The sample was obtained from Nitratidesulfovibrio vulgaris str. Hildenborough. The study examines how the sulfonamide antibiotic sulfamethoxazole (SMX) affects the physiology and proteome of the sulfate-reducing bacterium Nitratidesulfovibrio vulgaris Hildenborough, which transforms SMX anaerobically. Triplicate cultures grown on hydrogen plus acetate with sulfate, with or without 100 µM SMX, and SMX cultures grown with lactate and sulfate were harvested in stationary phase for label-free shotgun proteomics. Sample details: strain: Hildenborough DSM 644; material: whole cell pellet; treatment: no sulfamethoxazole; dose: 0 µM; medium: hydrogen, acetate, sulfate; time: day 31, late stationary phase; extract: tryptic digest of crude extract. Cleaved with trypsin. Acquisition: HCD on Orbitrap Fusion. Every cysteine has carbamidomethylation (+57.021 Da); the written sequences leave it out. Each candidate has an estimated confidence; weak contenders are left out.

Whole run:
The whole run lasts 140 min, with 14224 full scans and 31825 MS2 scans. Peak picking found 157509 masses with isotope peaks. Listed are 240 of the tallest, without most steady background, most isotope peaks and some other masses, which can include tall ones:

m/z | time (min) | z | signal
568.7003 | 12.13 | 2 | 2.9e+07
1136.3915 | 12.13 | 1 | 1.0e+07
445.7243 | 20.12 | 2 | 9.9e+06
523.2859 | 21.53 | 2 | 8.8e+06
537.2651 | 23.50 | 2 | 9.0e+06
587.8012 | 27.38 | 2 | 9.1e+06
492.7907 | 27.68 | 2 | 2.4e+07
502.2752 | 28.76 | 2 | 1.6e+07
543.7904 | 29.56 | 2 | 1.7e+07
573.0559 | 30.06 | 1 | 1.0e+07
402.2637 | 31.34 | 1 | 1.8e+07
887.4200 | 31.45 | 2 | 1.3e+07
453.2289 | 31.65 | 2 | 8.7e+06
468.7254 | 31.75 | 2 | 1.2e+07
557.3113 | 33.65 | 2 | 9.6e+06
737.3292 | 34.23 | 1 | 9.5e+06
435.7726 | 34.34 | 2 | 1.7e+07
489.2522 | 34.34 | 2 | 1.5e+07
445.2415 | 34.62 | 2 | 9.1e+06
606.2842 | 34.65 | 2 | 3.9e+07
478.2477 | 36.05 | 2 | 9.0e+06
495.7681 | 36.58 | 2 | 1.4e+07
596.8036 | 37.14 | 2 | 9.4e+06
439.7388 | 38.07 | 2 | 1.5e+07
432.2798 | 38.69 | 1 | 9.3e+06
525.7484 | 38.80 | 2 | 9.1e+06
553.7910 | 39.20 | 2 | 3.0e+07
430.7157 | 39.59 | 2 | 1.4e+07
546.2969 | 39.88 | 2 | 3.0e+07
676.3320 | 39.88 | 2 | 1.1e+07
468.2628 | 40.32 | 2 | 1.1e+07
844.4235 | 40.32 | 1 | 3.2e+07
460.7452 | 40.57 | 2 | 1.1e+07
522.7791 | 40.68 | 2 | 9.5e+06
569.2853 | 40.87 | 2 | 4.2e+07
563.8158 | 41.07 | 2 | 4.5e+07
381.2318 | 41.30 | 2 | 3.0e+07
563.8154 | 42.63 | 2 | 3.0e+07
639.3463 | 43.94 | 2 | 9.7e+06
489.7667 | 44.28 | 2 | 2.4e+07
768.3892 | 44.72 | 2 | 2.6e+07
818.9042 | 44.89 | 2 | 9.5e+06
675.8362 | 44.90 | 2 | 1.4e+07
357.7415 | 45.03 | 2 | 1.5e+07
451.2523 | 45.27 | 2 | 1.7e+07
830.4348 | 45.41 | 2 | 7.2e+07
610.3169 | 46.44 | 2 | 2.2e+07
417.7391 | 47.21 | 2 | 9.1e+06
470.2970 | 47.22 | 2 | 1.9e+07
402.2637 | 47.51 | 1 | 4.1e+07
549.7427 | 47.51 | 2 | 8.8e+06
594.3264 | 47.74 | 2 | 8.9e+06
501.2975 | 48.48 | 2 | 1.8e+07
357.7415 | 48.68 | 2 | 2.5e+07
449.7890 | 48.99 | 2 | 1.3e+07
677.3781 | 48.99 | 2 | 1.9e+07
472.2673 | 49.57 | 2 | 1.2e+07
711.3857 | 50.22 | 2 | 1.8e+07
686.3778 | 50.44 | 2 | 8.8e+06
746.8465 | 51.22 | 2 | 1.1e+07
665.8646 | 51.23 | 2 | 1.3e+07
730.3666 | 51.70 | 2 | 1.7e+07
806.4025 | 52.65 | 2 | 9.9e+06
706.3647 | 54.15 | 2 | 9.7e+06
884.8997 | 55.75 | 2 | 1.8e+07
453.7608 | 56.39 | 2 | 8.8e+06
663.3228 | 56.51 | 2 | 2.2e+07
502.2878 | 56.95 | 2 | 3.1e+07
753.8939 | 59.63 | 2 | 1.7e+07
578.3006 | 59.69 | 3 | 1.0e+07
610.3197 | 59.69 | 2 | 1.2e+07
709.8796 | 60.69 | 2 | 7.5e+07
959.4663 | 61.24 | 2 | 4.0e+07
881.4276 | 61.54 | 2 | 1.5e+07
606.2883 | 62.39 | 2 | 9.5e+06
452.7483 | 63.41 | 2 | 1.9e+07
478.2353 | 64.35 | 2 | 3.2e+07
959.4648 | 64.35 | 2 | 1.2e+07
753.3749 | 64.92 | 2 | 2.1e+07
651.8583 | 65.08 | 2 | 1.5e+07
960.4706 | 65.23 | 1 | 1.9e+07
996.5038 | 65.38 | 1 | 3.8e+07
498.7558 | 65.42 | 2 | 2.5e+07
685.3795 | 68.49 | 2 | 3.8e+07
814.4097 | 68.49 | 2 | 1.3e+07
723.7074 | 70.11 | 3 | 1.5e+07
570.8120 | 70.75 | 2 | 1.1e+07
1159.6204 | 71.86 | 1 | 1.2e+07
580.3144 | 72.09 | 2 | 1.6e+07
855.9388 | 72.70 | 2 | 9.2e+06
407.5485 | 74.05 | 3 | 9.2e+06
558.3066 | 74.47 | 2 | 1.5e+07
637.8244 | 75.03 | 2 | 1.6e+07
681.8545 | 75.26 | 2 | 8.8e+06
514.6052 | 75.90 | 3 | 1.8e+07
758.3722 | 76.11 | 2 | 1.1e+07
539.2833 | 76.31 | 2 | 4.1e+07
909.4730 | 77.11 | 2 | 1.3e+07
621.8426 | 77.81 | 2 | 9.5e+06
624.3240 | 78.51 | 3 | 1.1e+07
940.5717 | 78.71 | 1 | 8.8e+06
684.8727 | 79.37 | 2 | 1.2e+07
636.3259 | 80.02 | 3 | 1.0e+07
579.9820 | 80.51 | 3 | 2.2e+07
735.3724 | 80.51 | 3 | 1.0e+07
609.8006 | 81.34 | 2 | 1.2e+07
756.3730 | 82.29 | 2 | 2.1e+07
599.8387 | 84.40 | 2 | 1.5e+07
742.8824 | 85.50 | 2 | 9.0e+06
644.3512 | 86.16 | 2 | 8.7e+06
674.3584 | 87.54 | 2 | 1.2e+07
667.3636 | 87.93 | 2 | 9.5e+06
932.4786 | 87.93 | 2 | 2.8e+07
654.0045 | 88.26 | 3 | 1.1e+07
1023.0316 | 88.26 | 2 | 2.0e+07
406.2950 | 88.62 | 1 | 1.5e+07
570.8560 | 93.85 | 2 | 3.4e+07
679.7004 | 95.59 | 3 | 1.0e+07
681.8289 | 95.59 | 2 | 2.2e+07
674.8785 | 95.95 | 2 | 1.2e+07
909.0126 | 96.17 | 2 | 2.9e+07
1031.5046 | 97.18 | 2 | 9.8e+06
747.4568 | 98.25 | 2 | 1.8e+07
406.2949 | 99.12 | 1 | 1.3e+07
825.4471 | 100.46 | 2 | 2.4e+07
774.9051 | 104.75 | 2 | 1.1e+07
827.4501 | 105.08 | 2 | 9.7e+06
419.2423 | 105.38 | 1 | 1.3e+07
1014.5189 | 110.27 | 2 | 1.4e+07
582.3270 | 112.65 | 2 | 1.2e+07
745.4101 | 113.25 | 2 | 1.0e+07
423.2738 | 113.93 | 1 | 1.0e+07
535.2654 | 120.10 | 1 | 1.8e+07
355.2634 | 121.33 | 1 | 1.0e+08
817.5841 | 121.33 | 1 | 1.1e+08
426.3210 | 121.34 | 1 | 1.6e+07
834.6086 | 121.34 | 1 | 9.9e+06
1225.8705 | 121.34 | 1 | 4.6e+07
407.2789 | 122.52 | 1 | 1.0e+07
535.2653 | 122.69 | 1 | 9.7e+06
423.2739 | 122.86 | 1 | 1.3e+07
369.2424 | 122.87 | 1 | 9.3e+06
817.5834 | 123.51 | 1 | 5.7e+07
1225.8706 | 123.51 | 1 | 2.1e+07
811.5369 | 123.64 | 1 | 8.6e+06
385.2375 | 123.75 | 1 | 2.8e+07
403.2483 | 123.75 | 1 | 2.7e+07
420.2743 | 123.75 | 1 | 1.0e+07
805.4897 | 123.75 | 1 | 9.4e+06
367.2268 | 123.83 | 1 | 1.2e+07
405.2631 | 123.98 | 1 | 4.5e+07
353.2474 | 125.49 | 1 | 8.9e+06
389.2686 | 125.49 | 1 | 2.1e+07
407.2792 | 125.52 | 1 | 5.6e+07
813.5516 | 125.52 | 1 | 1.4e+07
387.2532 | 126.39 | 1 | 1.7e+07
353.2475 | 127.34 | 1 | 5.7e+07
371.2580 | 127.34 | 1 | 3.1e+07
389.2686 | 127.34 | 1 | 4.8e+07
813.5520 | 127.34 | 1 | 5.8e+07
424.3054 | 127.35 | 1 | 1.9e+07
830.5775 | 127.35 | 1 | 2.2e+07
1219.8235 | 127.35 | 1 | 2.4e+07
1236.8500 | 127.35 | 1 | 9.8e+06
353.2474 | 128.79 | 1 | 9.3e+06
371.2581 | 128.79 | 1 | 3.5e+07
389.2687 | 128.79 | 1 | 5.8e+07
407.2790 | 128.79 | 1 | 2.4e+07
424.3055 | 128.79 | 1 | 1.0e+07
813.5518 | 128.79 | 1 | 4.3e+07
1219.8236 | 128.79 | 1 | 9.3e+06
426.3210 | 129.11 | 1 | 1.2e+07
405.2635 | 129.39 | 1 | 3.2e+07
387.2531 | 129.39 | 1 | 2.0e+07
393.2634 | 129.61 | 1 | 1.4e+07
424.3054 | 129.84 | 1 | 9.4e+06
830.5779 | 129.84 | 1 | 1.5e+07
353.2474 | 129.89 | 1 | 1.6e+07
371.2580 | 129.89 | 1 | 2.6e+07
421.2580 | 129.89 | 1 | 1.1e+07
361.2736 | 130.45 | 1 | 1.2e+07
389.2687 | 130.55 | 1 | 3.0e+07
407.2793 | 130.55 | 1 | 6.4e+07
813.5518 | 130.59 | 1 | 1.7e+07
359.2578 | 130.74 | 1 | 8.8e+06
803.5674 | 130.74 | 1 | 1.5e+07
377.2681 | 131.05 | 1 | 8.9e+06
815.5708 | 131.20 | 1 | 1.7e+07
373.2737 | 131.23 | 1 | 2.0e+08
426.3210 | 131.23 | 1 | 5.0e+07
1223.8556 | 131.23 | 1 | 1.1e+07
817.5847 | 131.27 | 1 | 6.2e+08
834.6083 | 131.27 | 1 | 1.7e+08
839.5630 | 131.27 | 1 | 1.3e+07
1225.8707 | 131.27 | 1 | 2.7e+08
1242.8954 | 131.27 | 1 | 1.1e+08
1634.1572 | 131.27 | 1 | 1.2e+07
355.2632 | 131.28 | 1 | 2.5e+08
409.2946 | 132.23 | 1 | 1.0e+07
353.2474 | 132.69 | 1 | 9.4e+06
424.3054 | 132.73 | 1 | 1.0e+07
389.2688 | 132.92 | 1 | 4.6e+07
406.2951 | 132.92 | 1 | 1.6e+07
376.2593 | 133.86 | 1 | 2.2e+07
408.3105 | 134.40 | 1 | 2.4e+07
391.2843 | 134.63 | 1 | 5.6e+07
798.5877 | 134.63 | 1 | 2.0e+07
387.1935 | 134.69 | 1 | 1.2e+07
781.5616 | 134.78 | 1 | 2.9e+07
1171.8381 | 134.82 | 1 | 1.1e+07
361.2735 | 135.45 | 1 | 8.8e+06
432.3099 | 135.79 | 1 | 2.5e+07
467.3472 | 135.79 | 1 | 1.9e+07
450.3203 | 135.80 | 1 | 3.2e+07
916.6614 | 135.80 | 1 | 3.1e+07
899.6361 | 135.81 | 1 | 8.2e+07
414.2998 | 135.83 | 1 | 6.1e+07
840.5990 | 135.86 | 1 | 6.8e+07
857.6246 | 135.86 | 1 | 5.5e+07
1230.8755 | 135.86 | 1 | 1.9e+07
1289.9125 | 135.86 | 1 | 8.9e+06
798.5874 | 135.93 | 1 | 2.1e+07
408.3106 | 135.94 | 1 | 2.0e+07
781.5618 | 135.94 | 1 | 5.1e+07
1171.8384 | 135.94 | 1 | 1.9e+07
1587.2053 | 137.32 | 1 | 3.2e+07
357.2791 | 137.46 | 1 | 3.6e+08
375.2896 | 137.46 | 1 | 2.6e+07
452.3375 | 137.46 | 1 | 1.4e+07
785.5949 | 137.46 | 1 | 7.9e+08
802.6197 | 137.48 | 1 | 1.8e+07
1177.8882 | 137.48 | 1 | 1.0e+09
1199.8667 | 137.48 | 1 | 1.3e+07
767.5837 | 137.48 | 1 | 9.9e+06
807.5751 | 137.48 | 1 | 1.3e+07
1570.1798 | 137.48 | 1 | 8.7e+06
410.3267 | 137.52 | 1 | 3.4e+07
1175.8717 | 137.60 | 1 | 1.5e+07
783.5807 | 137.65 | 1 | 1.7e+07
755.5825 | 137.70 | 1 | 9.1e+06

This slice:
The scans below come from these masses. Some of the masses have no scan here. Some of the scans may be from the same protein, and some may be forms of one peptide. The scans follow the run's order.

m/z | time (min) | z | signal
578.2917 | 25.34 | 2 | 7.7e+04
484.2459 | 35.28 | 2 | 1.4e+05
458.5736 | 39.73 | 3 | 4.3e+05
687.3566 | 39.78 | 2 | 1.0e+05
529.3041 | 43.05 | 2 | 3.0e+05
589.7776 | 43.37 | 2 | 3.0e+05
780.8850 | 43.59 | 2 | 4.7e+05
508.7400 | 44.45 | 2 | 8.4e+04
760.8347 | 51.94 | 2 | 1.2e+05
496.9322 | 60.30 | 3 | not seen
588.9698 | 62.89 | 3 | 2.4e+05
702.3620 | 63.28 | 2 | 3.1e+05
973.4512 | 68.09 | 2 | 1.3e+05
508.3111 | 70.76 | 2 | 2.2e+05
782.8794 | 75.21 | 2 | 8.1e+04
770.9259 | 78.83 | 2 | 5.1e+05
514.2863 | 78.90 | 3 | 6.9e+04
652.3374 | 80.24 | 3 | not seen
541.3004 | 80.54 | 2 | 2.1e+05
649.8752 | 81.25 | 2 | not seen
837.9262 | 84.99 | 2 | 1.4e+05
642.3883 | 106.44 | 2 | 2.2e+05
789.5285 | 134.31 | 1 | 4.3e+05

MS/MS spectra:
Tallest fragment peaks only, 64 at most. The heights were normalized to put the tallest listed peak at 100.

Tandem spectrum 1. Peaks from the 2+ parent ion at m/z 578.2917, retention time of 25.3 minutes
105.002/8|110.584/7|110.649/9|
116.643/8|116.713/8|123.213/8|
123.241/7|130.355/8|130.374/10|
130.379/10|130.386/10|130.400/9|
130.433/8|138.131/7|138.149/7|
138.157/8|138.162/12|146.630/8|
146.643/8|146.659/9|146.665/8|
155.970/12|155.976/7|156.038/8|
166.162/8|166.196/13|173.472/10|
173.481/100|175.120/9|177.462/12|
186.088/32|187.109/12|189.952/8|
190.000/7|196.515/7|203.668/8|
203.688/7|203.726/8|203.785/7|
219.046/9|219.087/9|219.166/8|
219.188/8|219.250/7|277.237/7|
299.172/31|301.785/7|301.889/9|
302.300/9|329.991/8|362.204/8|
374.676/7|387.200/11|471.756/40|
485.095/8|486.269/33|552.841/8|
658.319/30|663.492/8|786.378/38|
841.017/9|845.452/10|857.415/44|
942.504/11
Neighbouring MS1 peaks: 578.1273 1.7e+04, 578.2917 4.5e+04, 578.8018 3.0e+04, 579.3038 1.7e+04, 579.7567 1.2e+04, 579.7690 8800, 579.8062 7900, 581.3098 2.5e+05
Annotation:
mz,ion
857.415,y8
786.378,y7
486.269,y4
186.088,b2
299.172,b3
658.319,y6
387.200,y3
175.120,y1
Leading candidate: ANLAQGDVPDR [0.99]
Source protein: DUF2134 domain-containing protein (DVU_3344, Q725T0)

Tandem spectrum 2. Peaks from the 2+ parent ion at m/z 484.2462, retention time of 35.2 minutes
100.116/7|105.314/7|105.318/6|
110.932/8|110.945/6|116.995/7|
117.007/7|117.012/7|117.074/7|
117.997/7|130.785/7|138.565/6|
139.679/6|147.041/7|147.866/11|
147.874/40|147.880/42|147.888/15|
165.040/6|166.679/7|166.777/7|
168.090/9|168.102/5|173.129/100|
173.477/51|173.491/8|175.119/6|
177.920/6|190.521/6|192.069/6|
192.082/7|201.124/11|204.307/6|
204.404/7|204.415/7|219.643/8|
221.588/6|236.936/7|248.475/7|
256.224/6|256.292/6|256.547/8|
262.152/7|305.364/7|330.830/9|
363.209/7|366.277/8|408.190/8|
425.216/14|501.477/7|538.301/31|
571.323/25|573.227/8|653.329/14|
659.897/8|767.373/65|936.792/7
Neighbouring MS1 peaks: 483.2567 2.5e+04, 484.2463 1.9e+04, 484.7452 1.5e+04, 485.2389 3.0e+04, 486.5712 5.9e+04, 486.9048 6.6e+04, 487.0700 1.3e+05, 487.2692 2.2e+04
Annotation:
mz,ion
173.129,a2
767.373,y6
538.301,y4
653.329,y5
425.216,y3
201.124,b2
408.190,y3-NH3
262.152,y2
175.119,y1
Leading candidate: SLNDLYSR [0.99]
Source protein: Acetyltransferase, GNAT family (DVU_1587, Q72BP7)

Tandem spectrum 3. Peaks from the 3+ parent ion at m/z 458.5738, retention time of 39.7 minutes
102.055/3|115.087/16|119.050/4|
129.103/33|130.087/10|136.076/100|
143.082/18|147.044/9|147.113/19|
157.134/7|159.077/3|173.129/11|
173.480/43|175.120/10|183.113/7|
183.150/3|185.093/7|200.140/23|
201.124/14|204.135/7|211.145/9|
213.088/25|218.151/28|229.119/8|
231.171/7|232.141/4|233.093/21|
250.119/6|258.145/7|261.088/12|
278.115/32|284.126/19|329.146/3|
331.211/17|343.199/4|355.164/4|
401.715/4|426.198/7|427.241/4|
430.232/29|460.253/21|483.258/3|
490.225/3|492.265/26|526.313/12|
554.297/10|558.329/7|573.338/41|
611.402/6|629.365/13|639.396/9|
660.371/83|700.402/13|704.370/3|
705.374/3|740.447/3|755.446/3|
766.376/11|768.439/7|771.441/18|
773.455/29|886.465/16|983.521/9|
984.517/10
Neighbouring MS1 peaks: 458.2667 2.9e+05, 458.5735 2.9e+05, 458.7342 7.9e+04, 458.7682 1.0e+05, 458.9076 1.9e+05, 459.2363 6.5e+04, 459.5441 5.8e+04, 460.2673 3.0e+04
Annotation:
mz,ion
136.076,immonium Y
129.103,y1-H2O
278.115,b2
430.232,y4
218.151,y2
492.265,y10²⁺
200.140,y2-H2O
284.126,internal-PDA
147.113,y1
771.441,y8
886.465,y9
201.124,y2-NH3
700.402,y7
629.365,y6
261.088,b2-NH3
984.517,y10 M+1
554.297,internal-PDAAAK
130.087,y1-NH3
983.521,y10
558.329,y5
426.198,internal-PDAAA
250.119,a2
355.164,internal-PDAA
329.146,internal-DAAA
483.258,y10-H2O²⁺
Leading candidate: YNLPDAAAKPDAK [0.99]
Source protein: Zinc finger/thioredoxin putative domain-containing protein (DVU_1589, Q72BP5)
Probable second peptide in the scan: AALSLEVGR (2+), giving b2 143.082, y1 175.120, y2 232.141, y3 331.211, b4 343.199, y4 460.253, y5 573.338, y6 660.371, y7 773.455

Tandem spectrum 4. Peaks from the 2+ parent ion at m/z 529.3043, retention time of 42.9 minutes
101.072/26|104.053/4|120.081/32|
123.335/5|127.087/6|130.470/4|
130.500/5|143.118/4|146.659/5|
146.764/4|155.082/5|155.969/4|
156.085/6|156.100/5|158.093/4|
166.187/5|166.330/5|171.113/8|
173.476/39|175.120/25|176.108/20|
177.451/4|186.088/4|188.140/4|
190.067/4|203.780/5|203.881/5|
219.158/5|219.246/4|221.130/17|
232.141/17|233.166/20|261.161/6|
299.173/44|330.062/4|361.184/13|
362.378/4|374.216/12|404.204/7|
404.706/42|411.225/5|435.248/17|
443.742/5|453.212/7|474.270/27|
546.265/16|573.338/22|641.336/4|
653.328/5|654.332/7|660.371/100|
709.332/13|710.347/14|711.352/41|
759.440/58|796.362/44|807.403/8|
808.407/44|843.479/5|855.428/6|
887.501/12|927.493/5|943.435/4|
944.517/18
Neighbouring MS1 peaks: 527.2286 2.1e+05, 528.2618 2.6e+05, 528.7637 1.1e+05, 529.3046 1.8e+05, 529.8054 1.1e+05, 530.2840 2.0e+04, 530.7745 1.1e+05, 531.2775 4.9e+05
Annotation:
mz,ion
660.371,y6
759.440,y7
299.173,b3
474.270,y4
101.072,immonium Q
175.120,y1
573.338,y5
944.517,y9
232.141,y2
435.248,y8-H2O²⁺
361.184,y3
887.501,y8
171.113,b2
927.493,y9-NH3
186.088,internal-GQ
158.093,y1-NH3
143.118,a2
Leading candidate: LGQVSVIEGR [0.99]
Source protein: Zinc finger/thioredoxin putative domain-containing protein (DVU_1589, Q72BP5)
Probable second peptide in the scan: FTPGSLYDR (2+), giving y3 453.212, y5 653.328, y6 710.347, y7 807.403

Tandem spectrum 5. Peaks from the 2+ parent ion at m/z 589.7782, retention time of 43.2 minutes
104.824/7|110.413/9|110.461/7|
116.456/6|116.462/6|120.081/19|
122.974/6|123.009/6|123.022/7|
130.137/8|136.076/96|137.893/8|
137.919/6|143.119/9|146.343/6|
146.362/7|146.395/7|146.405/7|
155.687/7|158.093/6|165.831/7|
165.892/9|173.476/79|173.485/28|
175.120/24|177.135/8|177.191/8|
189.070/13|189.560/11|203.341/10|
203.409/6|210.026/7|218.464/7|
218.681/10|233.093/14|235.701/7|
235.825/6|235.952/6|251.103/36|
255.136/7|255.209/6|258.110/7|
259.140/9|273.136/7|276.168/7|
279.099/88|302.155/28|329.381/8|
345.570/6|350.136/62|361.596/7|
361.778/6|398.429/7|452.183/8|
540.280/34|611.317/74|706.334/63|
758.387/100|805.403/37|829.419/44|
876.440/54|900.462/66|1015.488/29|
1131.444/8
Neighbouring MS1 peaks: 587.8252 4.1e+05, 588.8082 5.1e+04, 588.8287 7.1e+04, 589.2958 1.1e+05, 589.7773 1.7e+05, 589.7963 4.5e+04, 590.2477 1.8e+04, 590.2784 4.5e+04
Annotation:
mz,ion
758.387,y6
136.076,immonium Y
279.099,b2
611.317,y5
900.462,y8
350.136,b3
829.419,y7
251.103,a2
540.280,y4
1015.488,y9
175.120,y1
120.081,immonium F
259.140,y2-NH3
258.110,internal-DAA
276.168,y2
158.093,y1-NH3
Leading candidate: YDAAFATYTR [0.99]
Source protein: Exopolysaccharide biosynthesis protein, putative (DVU_0281, Q72FD3)
Probable second peptide in the scan: MGIAVGCTVNR (2+), giving b2 189.070, b3 302.155, y6 706.334, y7 805.403, y8 876.440

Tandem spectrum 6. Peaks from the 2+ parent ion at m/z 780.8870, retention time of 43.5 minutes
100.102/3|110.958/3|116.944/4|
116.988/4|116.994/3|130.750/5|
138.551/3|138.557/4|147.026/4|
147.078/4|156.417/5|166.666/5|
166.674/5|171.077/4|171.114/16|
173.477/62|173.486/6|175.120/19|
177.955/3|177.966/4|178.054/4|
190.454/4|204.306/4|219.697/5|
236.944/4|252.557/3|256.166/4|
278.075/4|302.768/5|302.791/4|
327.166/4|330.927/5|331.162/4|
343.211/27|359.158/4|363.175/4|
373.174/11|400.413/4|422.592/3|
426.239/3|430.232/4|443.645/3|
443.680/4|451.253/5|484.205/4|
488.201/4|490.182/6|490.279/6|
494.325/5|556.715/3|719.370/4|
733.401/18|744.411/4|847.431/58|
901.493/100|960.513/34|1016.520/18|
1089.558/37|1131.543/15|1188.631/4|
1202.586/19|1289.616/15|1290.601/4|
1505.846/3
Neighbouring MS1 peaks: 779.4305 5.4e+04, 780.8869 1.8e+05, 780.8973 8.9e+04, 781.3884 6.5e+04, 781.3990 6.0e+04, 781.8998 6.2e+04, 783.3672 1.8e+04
Annotation:
mz,ion
901.493,y9
343.211,y3
1202.586,y12
175.120,y1
733.401,y7
1016.520,y10
171.114,b2
1289.616,y13
1131.543,y11
490.279,y4
451.253,y9²⁺
331.162,internal-ATSA
430.232,b5
Leading candidate: VATSADDPAGSVFPAR [0.99]
Source protein: diguanylate cyclase (DVU_1786, Q72B52)

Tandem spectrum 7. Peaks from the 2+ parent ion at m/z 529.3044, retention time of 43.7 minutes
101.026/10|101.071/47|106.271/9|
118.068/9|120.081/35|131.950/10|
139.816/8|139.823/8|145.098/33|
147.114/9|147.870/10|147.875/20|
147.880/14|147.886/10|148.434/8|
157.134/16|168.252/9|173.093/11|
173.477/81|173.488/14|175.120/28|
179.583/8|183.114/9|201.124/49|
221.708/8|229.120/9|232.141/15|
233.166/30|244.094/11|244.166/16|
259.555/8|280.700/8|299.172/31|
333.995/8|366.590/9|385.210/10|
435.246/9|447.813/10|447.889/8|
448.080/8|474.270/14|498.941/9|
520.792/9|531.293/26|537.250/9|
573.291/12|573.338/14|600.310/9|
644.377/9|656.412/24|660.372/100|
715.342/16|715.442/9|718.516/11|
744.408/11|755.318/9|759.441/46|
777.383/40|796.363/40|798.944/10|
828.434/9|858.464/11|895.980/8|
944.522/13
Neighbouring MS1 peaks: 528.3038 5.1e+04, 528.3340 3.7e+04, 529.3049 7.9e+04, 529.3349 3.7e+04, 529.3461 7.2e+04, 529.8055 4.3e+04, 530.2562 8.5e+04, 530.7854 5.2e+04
The same precursor as scan 4. Shared peaks include that scan's b3, y1, y2, y4, y5, y6, y7 and y9.
Annotation:
mz,ion
660.372,y6
101.071,immonium Q
759.441,y7
299.172,b3
175.120,y1
232.141,y2
573.338,y5
474.270,y4
944.522,y9
520.792,parent-NH3²⁺
435.246,y8-H2O²⁺
Leading candidate: LGQVSVIEGR [0.99]
Source protein: Zinc finger/thioredoxin putative domain-containing protein (DVU_1589, Q72BP5)

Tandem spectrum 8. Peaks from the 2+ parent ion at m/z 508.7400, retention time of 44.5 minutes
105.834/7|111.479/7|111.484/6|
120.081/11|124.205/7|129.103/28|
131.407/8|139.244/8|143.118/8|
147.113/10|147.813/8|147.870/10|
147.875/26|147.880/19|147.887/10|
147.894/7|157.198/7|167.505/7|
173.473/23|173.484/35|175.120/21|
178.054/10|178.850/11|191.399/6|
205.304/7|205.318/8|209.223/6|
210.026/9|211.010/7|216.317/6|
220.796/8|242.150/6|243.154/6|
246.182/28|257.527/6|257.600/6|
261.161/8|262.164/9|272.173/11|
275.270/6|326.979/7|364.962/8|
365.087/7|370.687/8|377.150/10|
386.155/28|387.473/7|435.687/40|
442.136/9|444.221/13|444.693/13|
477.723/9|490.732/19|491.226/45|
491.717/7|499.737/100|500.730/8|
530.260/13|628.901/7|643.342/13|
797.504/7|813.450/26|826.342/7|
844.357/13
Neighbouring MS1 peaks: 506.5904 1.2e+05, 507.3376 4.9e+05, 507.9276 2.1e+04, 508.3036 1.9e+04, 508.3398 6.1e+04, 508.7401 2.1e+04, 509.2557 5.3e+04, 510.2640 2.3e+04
Annotation: nothing assigned
Leading candidate: unassigned

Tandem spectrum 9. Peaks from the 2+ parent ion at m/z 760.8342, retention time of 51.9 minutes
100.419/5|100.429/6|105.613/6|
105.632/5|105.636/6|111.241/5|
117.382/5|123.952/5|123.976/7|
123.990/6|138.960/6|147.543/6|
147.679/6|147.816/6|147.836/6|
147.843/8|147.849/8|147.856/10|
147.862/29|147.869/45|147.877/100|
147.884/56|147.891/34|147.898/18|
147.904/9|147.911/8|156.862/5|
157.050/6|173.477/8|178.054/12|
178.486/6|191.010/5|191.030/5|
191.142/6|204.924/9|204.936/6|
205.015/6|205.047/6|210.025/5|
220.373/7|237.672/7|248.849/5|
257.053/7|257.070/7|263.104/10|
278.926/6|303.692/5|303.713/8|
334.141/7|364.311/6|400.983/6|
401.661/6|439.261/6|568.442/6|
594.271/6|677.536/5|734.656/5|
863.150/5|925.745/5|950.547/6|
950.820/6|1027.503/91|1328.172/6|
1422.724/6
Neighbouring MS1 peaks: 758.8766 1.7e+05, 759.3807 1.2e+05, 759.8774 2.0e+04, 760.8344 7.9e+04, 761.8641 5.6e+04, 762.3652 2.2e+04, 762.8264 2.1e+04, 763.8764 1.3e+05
Annotation: nothing assigned
Leading candidate: not identified

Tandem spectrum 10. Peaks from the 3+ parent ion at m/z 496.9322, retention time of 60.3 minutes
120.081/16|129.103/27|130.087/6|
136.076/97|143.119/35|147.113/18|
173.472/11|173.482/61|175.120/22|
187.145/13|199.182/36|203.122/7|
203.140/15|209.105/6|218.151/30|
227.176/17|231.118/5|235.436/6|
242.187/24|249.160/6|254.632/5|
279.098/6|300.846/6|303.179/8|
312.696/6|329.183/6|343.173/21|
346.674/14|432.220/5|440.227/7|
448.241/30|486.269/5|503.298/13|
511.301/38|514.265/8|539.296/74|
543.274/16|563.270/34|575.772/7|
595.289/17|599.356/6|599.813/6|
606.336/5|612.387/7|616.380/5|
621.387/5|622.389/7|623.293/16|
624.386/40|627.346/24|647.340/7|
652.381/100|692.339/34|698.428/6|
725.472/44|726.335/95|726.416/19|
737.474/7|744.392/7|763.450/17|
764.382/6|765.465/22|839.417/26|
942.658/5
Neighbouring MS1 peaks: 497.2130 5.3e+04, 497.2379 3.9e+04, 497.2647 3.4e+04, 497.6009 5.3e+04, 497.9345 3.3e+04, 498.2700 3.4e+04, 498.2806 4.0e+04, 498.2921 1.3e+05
Annotation:
mz,ion
136.076,immonium Y
692.339,y5
627.346,b5
175.120,y1
726.416,b6
595.289,y4
346.674,y5²⁺
514.265,b4
303.179,y2
599.356,a5
486.269,a4
432.220,y3
Leading candidate: DREILVAPYEQR [0.99]
Source protein: diguanylate cyclase (DVU_1786, Q72B52)
Probable second peptide in the scan: GREPVLIYDTEAK (3+), giving y1 147.113, y2 218.151, b3 343.173, b4 440.227, y4 448.241, b5 539.296, y5 563.270, b6 652.381, y6 726.335, b7 765.465, y7 839.417

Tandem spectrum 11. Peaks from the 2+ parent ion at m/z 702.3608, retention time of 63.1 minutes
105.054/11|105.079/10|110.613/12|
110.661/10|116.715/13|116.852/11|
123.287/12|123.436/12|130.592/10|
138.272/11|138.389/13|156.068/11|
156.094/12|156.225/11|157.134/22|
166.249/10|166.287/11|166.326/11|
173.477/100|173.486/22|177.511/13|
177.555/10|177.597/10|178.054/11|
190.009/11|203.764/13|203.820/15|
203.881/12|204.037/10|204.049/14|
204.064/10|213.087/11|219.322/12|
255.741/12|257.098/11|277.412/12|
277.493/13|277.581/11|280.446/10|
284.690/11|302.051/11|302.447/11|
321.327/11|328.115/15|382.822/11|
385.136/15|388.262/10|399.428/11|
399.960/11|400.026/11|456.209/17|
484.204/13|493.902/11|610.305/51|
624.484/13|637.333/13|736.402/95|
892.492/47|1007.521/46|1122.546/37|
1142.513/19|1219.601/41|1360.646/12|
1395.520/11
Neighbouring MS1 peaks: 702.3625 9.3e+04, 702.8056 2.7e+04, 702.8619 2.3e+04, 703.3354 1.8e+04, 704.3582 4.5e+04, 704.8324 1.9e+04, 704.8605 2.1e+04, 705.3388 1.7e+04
Annotation:
mz,ion
736.402,y6
610.305,y11²⁺
892.492,y8
1007.521,y9
1219.601,y11
1122.546,y10
157.134,a2
328.115,internal-PDD
385.136,internal-PDDG
637.333,y5
484.204,internal-PDDGV
Leading candidate: ALPDDGVVEVSFR [0.99]
Source protein: histidine kinase (DVU_3221, Q725H5)

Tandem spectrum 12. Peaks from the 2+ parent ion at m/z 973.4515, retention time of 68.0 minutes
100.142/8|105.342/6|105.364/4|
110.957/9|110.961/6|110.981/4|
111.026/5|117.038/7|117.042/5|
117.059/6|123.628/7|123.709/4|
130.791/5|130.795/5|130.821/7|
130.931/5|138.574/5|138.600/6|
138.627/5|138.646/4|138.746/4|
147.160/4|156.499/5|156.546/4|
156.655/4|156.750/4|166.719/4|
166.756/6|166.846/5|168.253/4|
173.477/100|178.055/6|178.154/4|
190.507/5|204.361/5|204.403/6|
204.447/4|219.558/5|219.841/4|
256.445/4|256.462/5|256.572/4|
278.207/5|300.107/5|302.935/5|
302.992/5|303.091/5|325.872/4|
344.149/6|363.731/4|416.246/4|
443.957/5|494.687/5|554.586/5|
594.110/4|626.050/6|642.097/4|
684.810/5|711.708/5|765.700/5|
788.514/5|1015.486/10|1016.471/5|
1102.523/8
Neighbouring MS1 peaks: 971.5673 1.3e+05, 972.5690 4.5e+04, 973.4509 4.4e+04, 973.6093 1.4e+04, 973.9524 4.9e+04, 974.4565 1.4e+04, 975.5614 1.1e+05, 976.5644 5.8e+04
Annotation:
mz,ion
1015.486,y8
1102.523,y9
Leading candidate: LAECLEQSPELDAEWR [0.60]
Source protein: Exopolysaccharide biosynthesis protein, putative (DVU_0281, Q72FD3), if the peptide is right

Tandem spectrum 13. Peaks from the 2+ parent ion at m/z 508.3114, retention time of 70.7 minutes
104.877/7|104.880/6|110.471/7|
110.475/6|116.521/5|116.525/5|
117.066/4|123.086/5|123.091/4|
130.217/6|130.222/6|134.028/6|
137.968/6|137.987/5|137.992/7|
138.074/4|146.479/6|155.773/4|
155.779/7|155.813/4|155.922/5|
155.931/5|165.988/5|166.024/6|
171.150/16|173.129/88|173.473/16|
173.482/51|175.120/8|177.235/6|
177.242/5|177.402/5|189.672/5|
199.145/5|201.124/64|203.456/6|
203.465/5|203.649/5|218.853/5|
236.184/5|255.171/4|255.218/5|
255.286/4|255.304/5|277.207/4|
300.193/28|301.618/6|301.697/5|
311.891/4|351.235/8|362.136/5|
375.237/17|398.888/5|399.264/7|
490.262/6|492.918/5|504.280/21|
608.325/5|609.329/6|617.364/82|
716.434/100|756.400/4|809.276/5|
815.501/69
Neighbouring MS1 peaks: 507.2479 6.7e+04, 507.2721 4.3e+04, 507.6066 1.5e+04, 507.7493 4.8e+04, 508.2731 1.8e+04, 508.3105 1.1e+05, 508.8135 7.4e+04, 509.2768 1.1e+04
Annotation:
mz,ion
716.434,y6
173.129,a2
617.364,y5
815.501,y7
201.124,b2
300.193,b3
504.280,y4
375.237,y3
171.150,internal-VV-CO
175.120,y1
399.264,b4
199.145,internal-VV
Leading candidate: SLVVLESLR [0.99]
Source protein: Acetyltransferase, GNAT family (DVU_1587, Q72BP7)

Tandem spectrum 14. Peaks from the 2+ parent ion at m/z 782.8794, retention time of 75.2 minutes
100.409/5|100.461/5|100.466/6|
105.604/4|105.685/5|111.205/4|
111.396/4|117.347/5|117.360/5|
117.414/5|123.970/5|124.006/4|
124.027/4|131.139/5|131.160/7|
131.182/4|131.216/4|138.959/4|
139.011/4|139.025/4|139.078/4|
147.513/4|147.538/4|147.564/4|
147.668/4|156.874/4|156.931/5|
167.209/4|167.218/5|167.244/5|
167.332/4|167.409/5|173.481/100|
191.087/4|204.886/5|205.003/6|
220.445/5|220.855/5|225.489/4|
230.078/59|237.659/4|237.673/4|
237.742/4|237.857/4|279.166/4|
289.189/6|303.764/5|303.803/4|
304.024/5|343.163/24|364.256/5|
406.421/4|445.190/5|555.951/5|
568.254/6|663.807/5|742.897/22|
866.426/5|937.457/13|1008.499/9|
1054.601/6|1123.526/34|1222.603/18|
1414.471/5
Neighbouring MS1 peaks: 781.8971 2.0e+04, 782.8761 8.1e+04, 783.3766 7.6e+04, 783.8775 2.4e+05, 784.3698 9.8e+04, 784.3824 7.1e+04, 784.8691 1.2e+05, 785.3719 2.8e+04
Annotation:
mz,ion
230.078,b2
1123.526,y11
343.163,b3
1222.603,y12
937.457,y9
1008.499,y10
289.189,y3
866.426,y8
Leading candidate: DNLVDAADDALYAAK [0.99]
Source protein: diguanylate cyclase (DVU_1786, Q72B52)

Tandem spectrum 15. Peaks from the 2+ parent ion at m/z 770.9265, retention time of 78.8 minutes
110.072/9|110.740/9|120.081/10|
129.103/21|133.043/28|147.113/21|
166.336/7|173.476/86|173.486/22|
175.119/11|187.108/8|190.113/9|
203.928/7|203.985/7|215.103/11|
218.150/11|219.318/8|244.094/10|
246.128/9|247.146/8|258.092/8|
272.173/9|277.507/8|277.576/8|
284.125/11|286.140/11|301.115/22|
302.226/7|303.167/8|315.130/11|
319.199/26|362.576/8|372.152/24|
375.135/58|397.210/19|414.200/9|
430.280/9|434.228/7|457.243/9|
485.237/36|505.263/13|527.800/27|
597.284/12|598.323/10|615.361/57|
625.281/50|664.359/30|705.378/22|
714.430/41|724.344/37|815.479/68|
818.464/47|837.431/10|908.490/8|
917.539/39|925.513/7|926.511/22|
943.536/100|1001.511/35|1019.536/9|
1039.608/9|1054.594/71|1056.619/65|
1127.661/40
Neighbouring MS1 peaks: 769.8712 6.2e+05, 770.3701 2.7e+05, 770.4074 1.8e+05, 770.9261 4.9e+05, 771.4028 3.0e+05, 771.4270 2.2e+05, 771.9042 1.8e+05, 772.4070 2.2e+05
Annotation:
mz,ion
943.536,y9
815.479,y8
1056.619,y10
615.361,y6
714.430,y7
1127.661,y11
485.237,b5
372.152,internal-GDQA
705.378,y14-H2O²⁺
301.115,internal-GDQ
286.140,b3
175.119,y1
315.130,internal-DQA
598.323,b6
414.200,b4
430.280,y4
457.243,a5
908.490,b9-H2O
Leading candidate: IGDQALQTVGQALAR [0.99]
Source protein: diguanylate cyclase (DVU_1786, Q72B52)
Probable second peptide in the scan: DVCIHVISLADTAK (2+), giving y1 147.113, b2 215.103, y2 218.150, y3 319.199, b3 375.135, y4 434.228, y5 505.263, b5 625.281, b6 724.344, y8 818.464, b7 837.431, y9 917.539, y10 1054.594

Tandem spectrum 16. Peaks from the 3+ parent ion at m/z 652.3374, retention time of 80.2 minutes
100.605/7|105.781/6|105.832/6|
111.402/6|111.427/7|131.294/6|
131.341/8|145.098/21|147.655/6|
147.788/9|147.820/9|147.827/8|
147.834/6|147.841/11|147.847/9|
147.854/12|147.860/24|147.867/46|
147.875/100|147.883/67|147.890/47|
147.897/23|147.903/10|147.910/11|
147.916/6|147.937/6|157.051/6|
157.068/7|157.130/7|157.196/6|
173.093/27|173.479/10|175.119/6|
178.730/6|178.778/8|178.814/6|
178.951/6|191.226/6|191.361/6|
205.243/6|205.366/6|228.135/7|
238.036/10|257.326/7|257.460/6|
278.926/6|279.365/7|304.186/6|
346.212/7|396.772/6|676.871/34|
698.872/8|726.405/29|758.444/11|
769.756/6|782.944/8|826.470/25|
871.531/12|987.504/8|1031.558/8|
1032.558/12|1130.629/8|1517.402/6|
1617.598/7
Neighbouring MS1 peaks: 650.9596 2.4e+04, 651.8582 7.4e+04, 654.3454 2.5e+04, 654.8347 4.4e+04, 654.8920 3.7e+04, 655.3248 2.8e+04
Annotation:
mz,ion
676.871,y12²⁺
726.405,y13²⁺
826.470,y15²⁺
782.944,y14²⁺
175.119,y1
Leading candidate: GDMSLVGPRPIVDSEVQR [0.75]
Source protein: Exopolysaccharide biosynthesis protein, putative (DVU_0281, Q72FD3), if the peptide is right
Probable second peptide in the scan: TAVCIDAILAQK (2+), giving b2 173.093, y3 346.212, y7 758.444, y8 871.531, y9 1031.558, y10 1130.629

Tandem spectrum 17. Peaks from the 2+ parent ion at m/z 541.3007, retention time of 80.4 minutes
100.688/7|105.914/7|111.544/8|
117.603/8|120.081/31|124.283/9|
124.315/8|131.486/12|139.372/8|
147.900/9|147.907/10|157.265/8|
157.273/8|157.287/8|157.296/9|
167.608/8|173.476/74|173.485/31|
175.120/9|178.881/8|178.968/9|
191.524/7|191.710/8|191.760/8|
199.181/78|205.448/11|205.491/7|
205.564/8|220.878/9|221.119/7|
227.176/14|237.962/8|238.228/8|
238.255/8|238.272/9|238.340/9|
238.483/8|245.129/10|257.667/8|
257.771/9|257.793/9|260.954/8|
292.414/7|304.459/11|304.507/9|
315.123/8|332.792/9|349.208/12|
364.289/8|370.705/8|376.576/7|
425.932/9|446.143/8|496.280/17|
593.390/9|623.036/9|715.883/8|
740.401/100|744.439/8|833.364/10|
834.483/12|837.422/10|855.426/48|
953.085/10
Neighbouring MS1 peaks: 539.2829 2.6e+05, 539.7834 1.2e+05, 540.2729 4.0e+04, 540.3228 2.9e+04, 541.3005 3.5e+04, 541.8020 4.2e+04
Annotation:
mz,ion
740.401,y6
199.181,a2
855.426,y7
120.081,immonium F
496.280,y4
227.176,b2
349.208,y3
837.422,y7-H2O
370.705,y6²⁺
Leading candidate: LLDPFFTTK [0.55]
Source protein: histidine kinase (DVU_3221, Q725H5), if the peptide is right

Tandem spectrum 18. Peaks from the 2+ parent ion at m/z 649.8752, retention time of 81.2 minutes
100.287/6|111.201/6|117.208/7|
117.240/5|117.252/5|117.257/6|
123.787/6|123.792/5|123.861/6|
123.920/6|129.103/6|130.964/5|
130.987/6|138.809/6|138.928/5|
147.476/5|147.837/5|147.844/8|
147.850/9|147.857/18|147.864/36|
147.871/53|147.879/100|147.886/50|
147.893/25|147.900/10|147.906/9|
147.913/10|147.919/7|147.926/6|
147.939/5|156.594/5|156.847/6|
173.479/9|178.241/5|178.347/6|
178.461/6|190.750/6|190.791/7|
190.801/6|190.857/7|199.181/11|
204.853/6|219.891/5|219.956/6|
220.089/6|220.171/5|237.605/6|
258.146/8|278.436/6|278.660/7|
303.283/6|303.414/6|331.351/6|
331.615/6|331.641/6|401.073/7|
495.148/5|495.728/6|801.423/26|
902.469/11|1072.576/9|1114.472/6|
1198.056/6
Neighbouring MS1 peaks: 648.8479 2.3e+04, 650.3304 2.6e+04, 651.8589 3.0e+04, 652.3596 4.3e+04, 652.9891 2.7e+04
Annotation:
mz,ion
801.423,y8
902.469,y9
199.181,a2
1072.576,y11
Leading candidate: ILGITPQSVSGAR [0.90]
Source protein: Peptidase, S24 family (DVU_2686, Q728B8)

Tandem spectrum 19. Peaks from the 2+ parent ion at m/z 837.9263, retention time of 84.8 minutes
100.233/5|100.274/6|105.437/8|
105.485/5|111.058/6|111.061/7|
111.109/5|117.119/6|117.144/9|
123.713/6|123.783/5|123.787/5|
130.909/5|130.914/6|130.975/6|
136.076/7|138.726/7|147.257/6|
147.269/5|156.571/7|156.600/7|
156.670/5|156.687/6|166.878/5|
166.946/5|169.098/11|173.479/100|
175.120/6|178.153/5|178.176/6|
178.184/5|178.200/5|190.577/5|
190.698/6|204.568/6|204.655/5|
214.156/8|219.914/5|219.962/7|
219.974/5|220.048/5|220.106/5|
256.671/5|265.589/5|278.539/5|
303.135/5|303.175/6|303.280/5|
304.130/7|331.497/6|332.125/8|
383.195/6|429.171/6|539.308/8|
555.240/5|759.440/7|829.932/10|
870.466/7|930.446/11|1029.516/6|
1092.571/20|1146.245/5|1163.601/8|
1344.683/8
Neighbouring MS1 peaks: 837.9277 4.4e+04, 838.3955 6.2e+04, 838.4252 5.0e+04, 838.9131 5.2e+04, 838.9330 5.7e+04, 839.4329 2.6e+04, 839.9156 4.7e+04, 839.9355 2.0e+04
Annotation:
mz,ion
1092.571,y9
1163.601,y10
175.120,y1
383.195,b4
Leading candidate: (pyro)-QALSEAGTLVEDFRR [0.45]
Source protein: diguanylate cyclase (DVU_1786, Q72B52), if the peptide is right

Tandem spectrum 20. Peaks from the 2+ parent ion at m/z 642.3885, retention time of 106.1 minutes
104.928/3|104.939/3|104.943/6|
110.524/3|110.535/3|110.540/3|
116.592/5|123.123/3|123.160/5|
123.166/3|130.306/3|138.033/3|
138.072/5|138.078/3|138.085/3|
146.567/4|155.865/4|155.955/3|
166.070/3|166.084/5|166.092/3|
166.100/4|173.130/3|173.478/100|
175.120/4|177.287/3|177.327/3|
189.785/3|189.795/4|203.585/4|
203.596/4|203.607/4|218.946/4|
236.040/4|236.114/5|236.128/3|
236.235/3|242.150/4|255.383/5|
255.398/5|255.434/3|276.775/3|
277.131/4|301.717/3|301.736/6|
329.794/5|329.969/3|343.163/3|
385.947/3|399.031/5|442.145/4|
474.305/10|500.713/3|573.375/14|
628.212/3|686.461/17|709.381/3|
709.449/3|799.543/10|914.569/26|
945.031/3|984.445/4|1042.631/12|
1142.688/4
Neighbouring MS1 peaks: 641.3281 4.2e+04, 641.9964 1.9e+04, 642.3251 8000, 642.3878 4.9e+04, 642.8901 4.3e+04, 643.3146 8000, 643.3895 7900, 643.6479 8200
Annotation:
mz,ion
914.569,y8
686.461,y6
573.375,y5
1042.631,y9
799.543,y7
474.305,y4
175.120,y1
242.150,b3
343.163,internal-VQD
Leading candidate: AAVQDLLVSVLR [0.99]
Source protein: diguanylate cyclase (DVU_1786, Q72B52)

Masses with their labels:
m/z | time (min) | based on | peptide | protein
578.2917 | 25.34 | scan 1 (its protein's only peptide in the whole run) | ANLAQGDVPDR | DUF2134 domain-containing protein (Q725T0) (rests on one peptide)
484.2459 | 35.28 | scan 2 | SLNDLYSR | Acetyltransferase, GNAT family (Q72BP7)
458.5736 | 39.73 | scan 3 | YNLPDAAAKPDAK | Zinc finger/thioredoxin putative domain-containing protein (Q72BP5)
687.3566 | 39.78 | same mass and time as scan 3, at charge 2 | YNLPDAAAKPDAK | Zinc finger/thioredoxin putative domain-containing protein (Q72BP5)
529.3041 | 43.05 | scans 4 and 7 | LGQVSVIEGR | Zinc finger/thioredoxin putative domain-containing protein (Q72BP5)
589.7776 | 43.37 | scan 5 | YDAAFATYTR | Exopolysaccharide biosynthesis protein, putative (Q72FD3)
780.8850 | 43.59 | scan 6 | VATSADDPAGSVFPAR | diguanylate cyclase (Q72B52)
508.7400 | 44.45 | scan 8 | not assigned | -
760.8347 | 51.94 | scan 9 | not assigned | -
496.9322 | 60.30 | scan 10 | DREILVAPYEQR | diguanylate cyclase (Q72B52)
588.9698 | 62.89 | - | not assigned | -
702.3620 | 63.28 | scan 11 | ALPDDGVVEVSFR | histidine kinase (Q725H5)
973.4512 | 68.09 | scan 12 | LAECLEQSPELDAEWR (uncertain) | Exopolysaccharide biosynthesis protein, putative (Q72FD3), if the peptide is right
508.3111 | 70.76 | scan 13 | SLVVLESLR | Acetyltransferase, GNAT family (Q72BP7)
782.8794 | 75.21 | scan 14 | DNLVDAADDALYAAK | diguanylate cyclase (Q72B52)
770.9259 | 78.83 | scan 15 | IGDQALQTVGQALAR | diguanylate cyclase (Q72B52)
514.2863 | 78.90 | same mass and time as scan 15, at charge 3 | IGDQALQTVGQALAR | diguanylate cyclase (Q72B52)
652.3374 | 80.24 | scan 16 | GDMSLVGPRPIVDSEVQR (uncertain) | Exopolysaccharide biosynthesis protein, putative (Q72FD3), if the peptide is right
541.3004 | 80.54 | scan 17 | LLDPFFTTK (uncertain) | histidine kinase (Q725H5), if the peptide is right
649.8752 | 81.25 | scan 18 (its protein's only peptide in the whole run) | ILGITPQSVSGAR | Peptidase, S24 family (Q728B8) (rests on one peptide)
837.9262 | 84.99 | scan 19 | (pyro)-QALSEAGTLVEDFRR (only a guess) | diguanylate cyclase (Q72B52), if the peptide is right
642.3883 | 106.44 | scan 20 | AAVQDLLVSVLR | diguanylate cyclase (Q72B52)
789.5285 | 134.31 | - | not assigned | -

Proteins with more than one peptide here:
- Scans 2 and 13: 2 peptides of Acetyltransferase, GNAT family (DVU_1587, Q72BP7). These scans cover residues 33-40 and 73-81 of its 154 residues.
- Scans 3, 4 and 7: 2 peptides of Zinc finger/thioredoxin putative domain-containing protein (DVU_1589, Q72BP5). These scans cover residues 12-24 and 149-158 of its 262 residues.
- Scans 6, 10, 14, 15 and 20: 5 peptides of diguanylate cyclase (DVU_1786, Q72B52). These scans cover residues 60-71, 87-98, 223-253 and 323-337 of its 352 residues. Scan 19 may belong here too.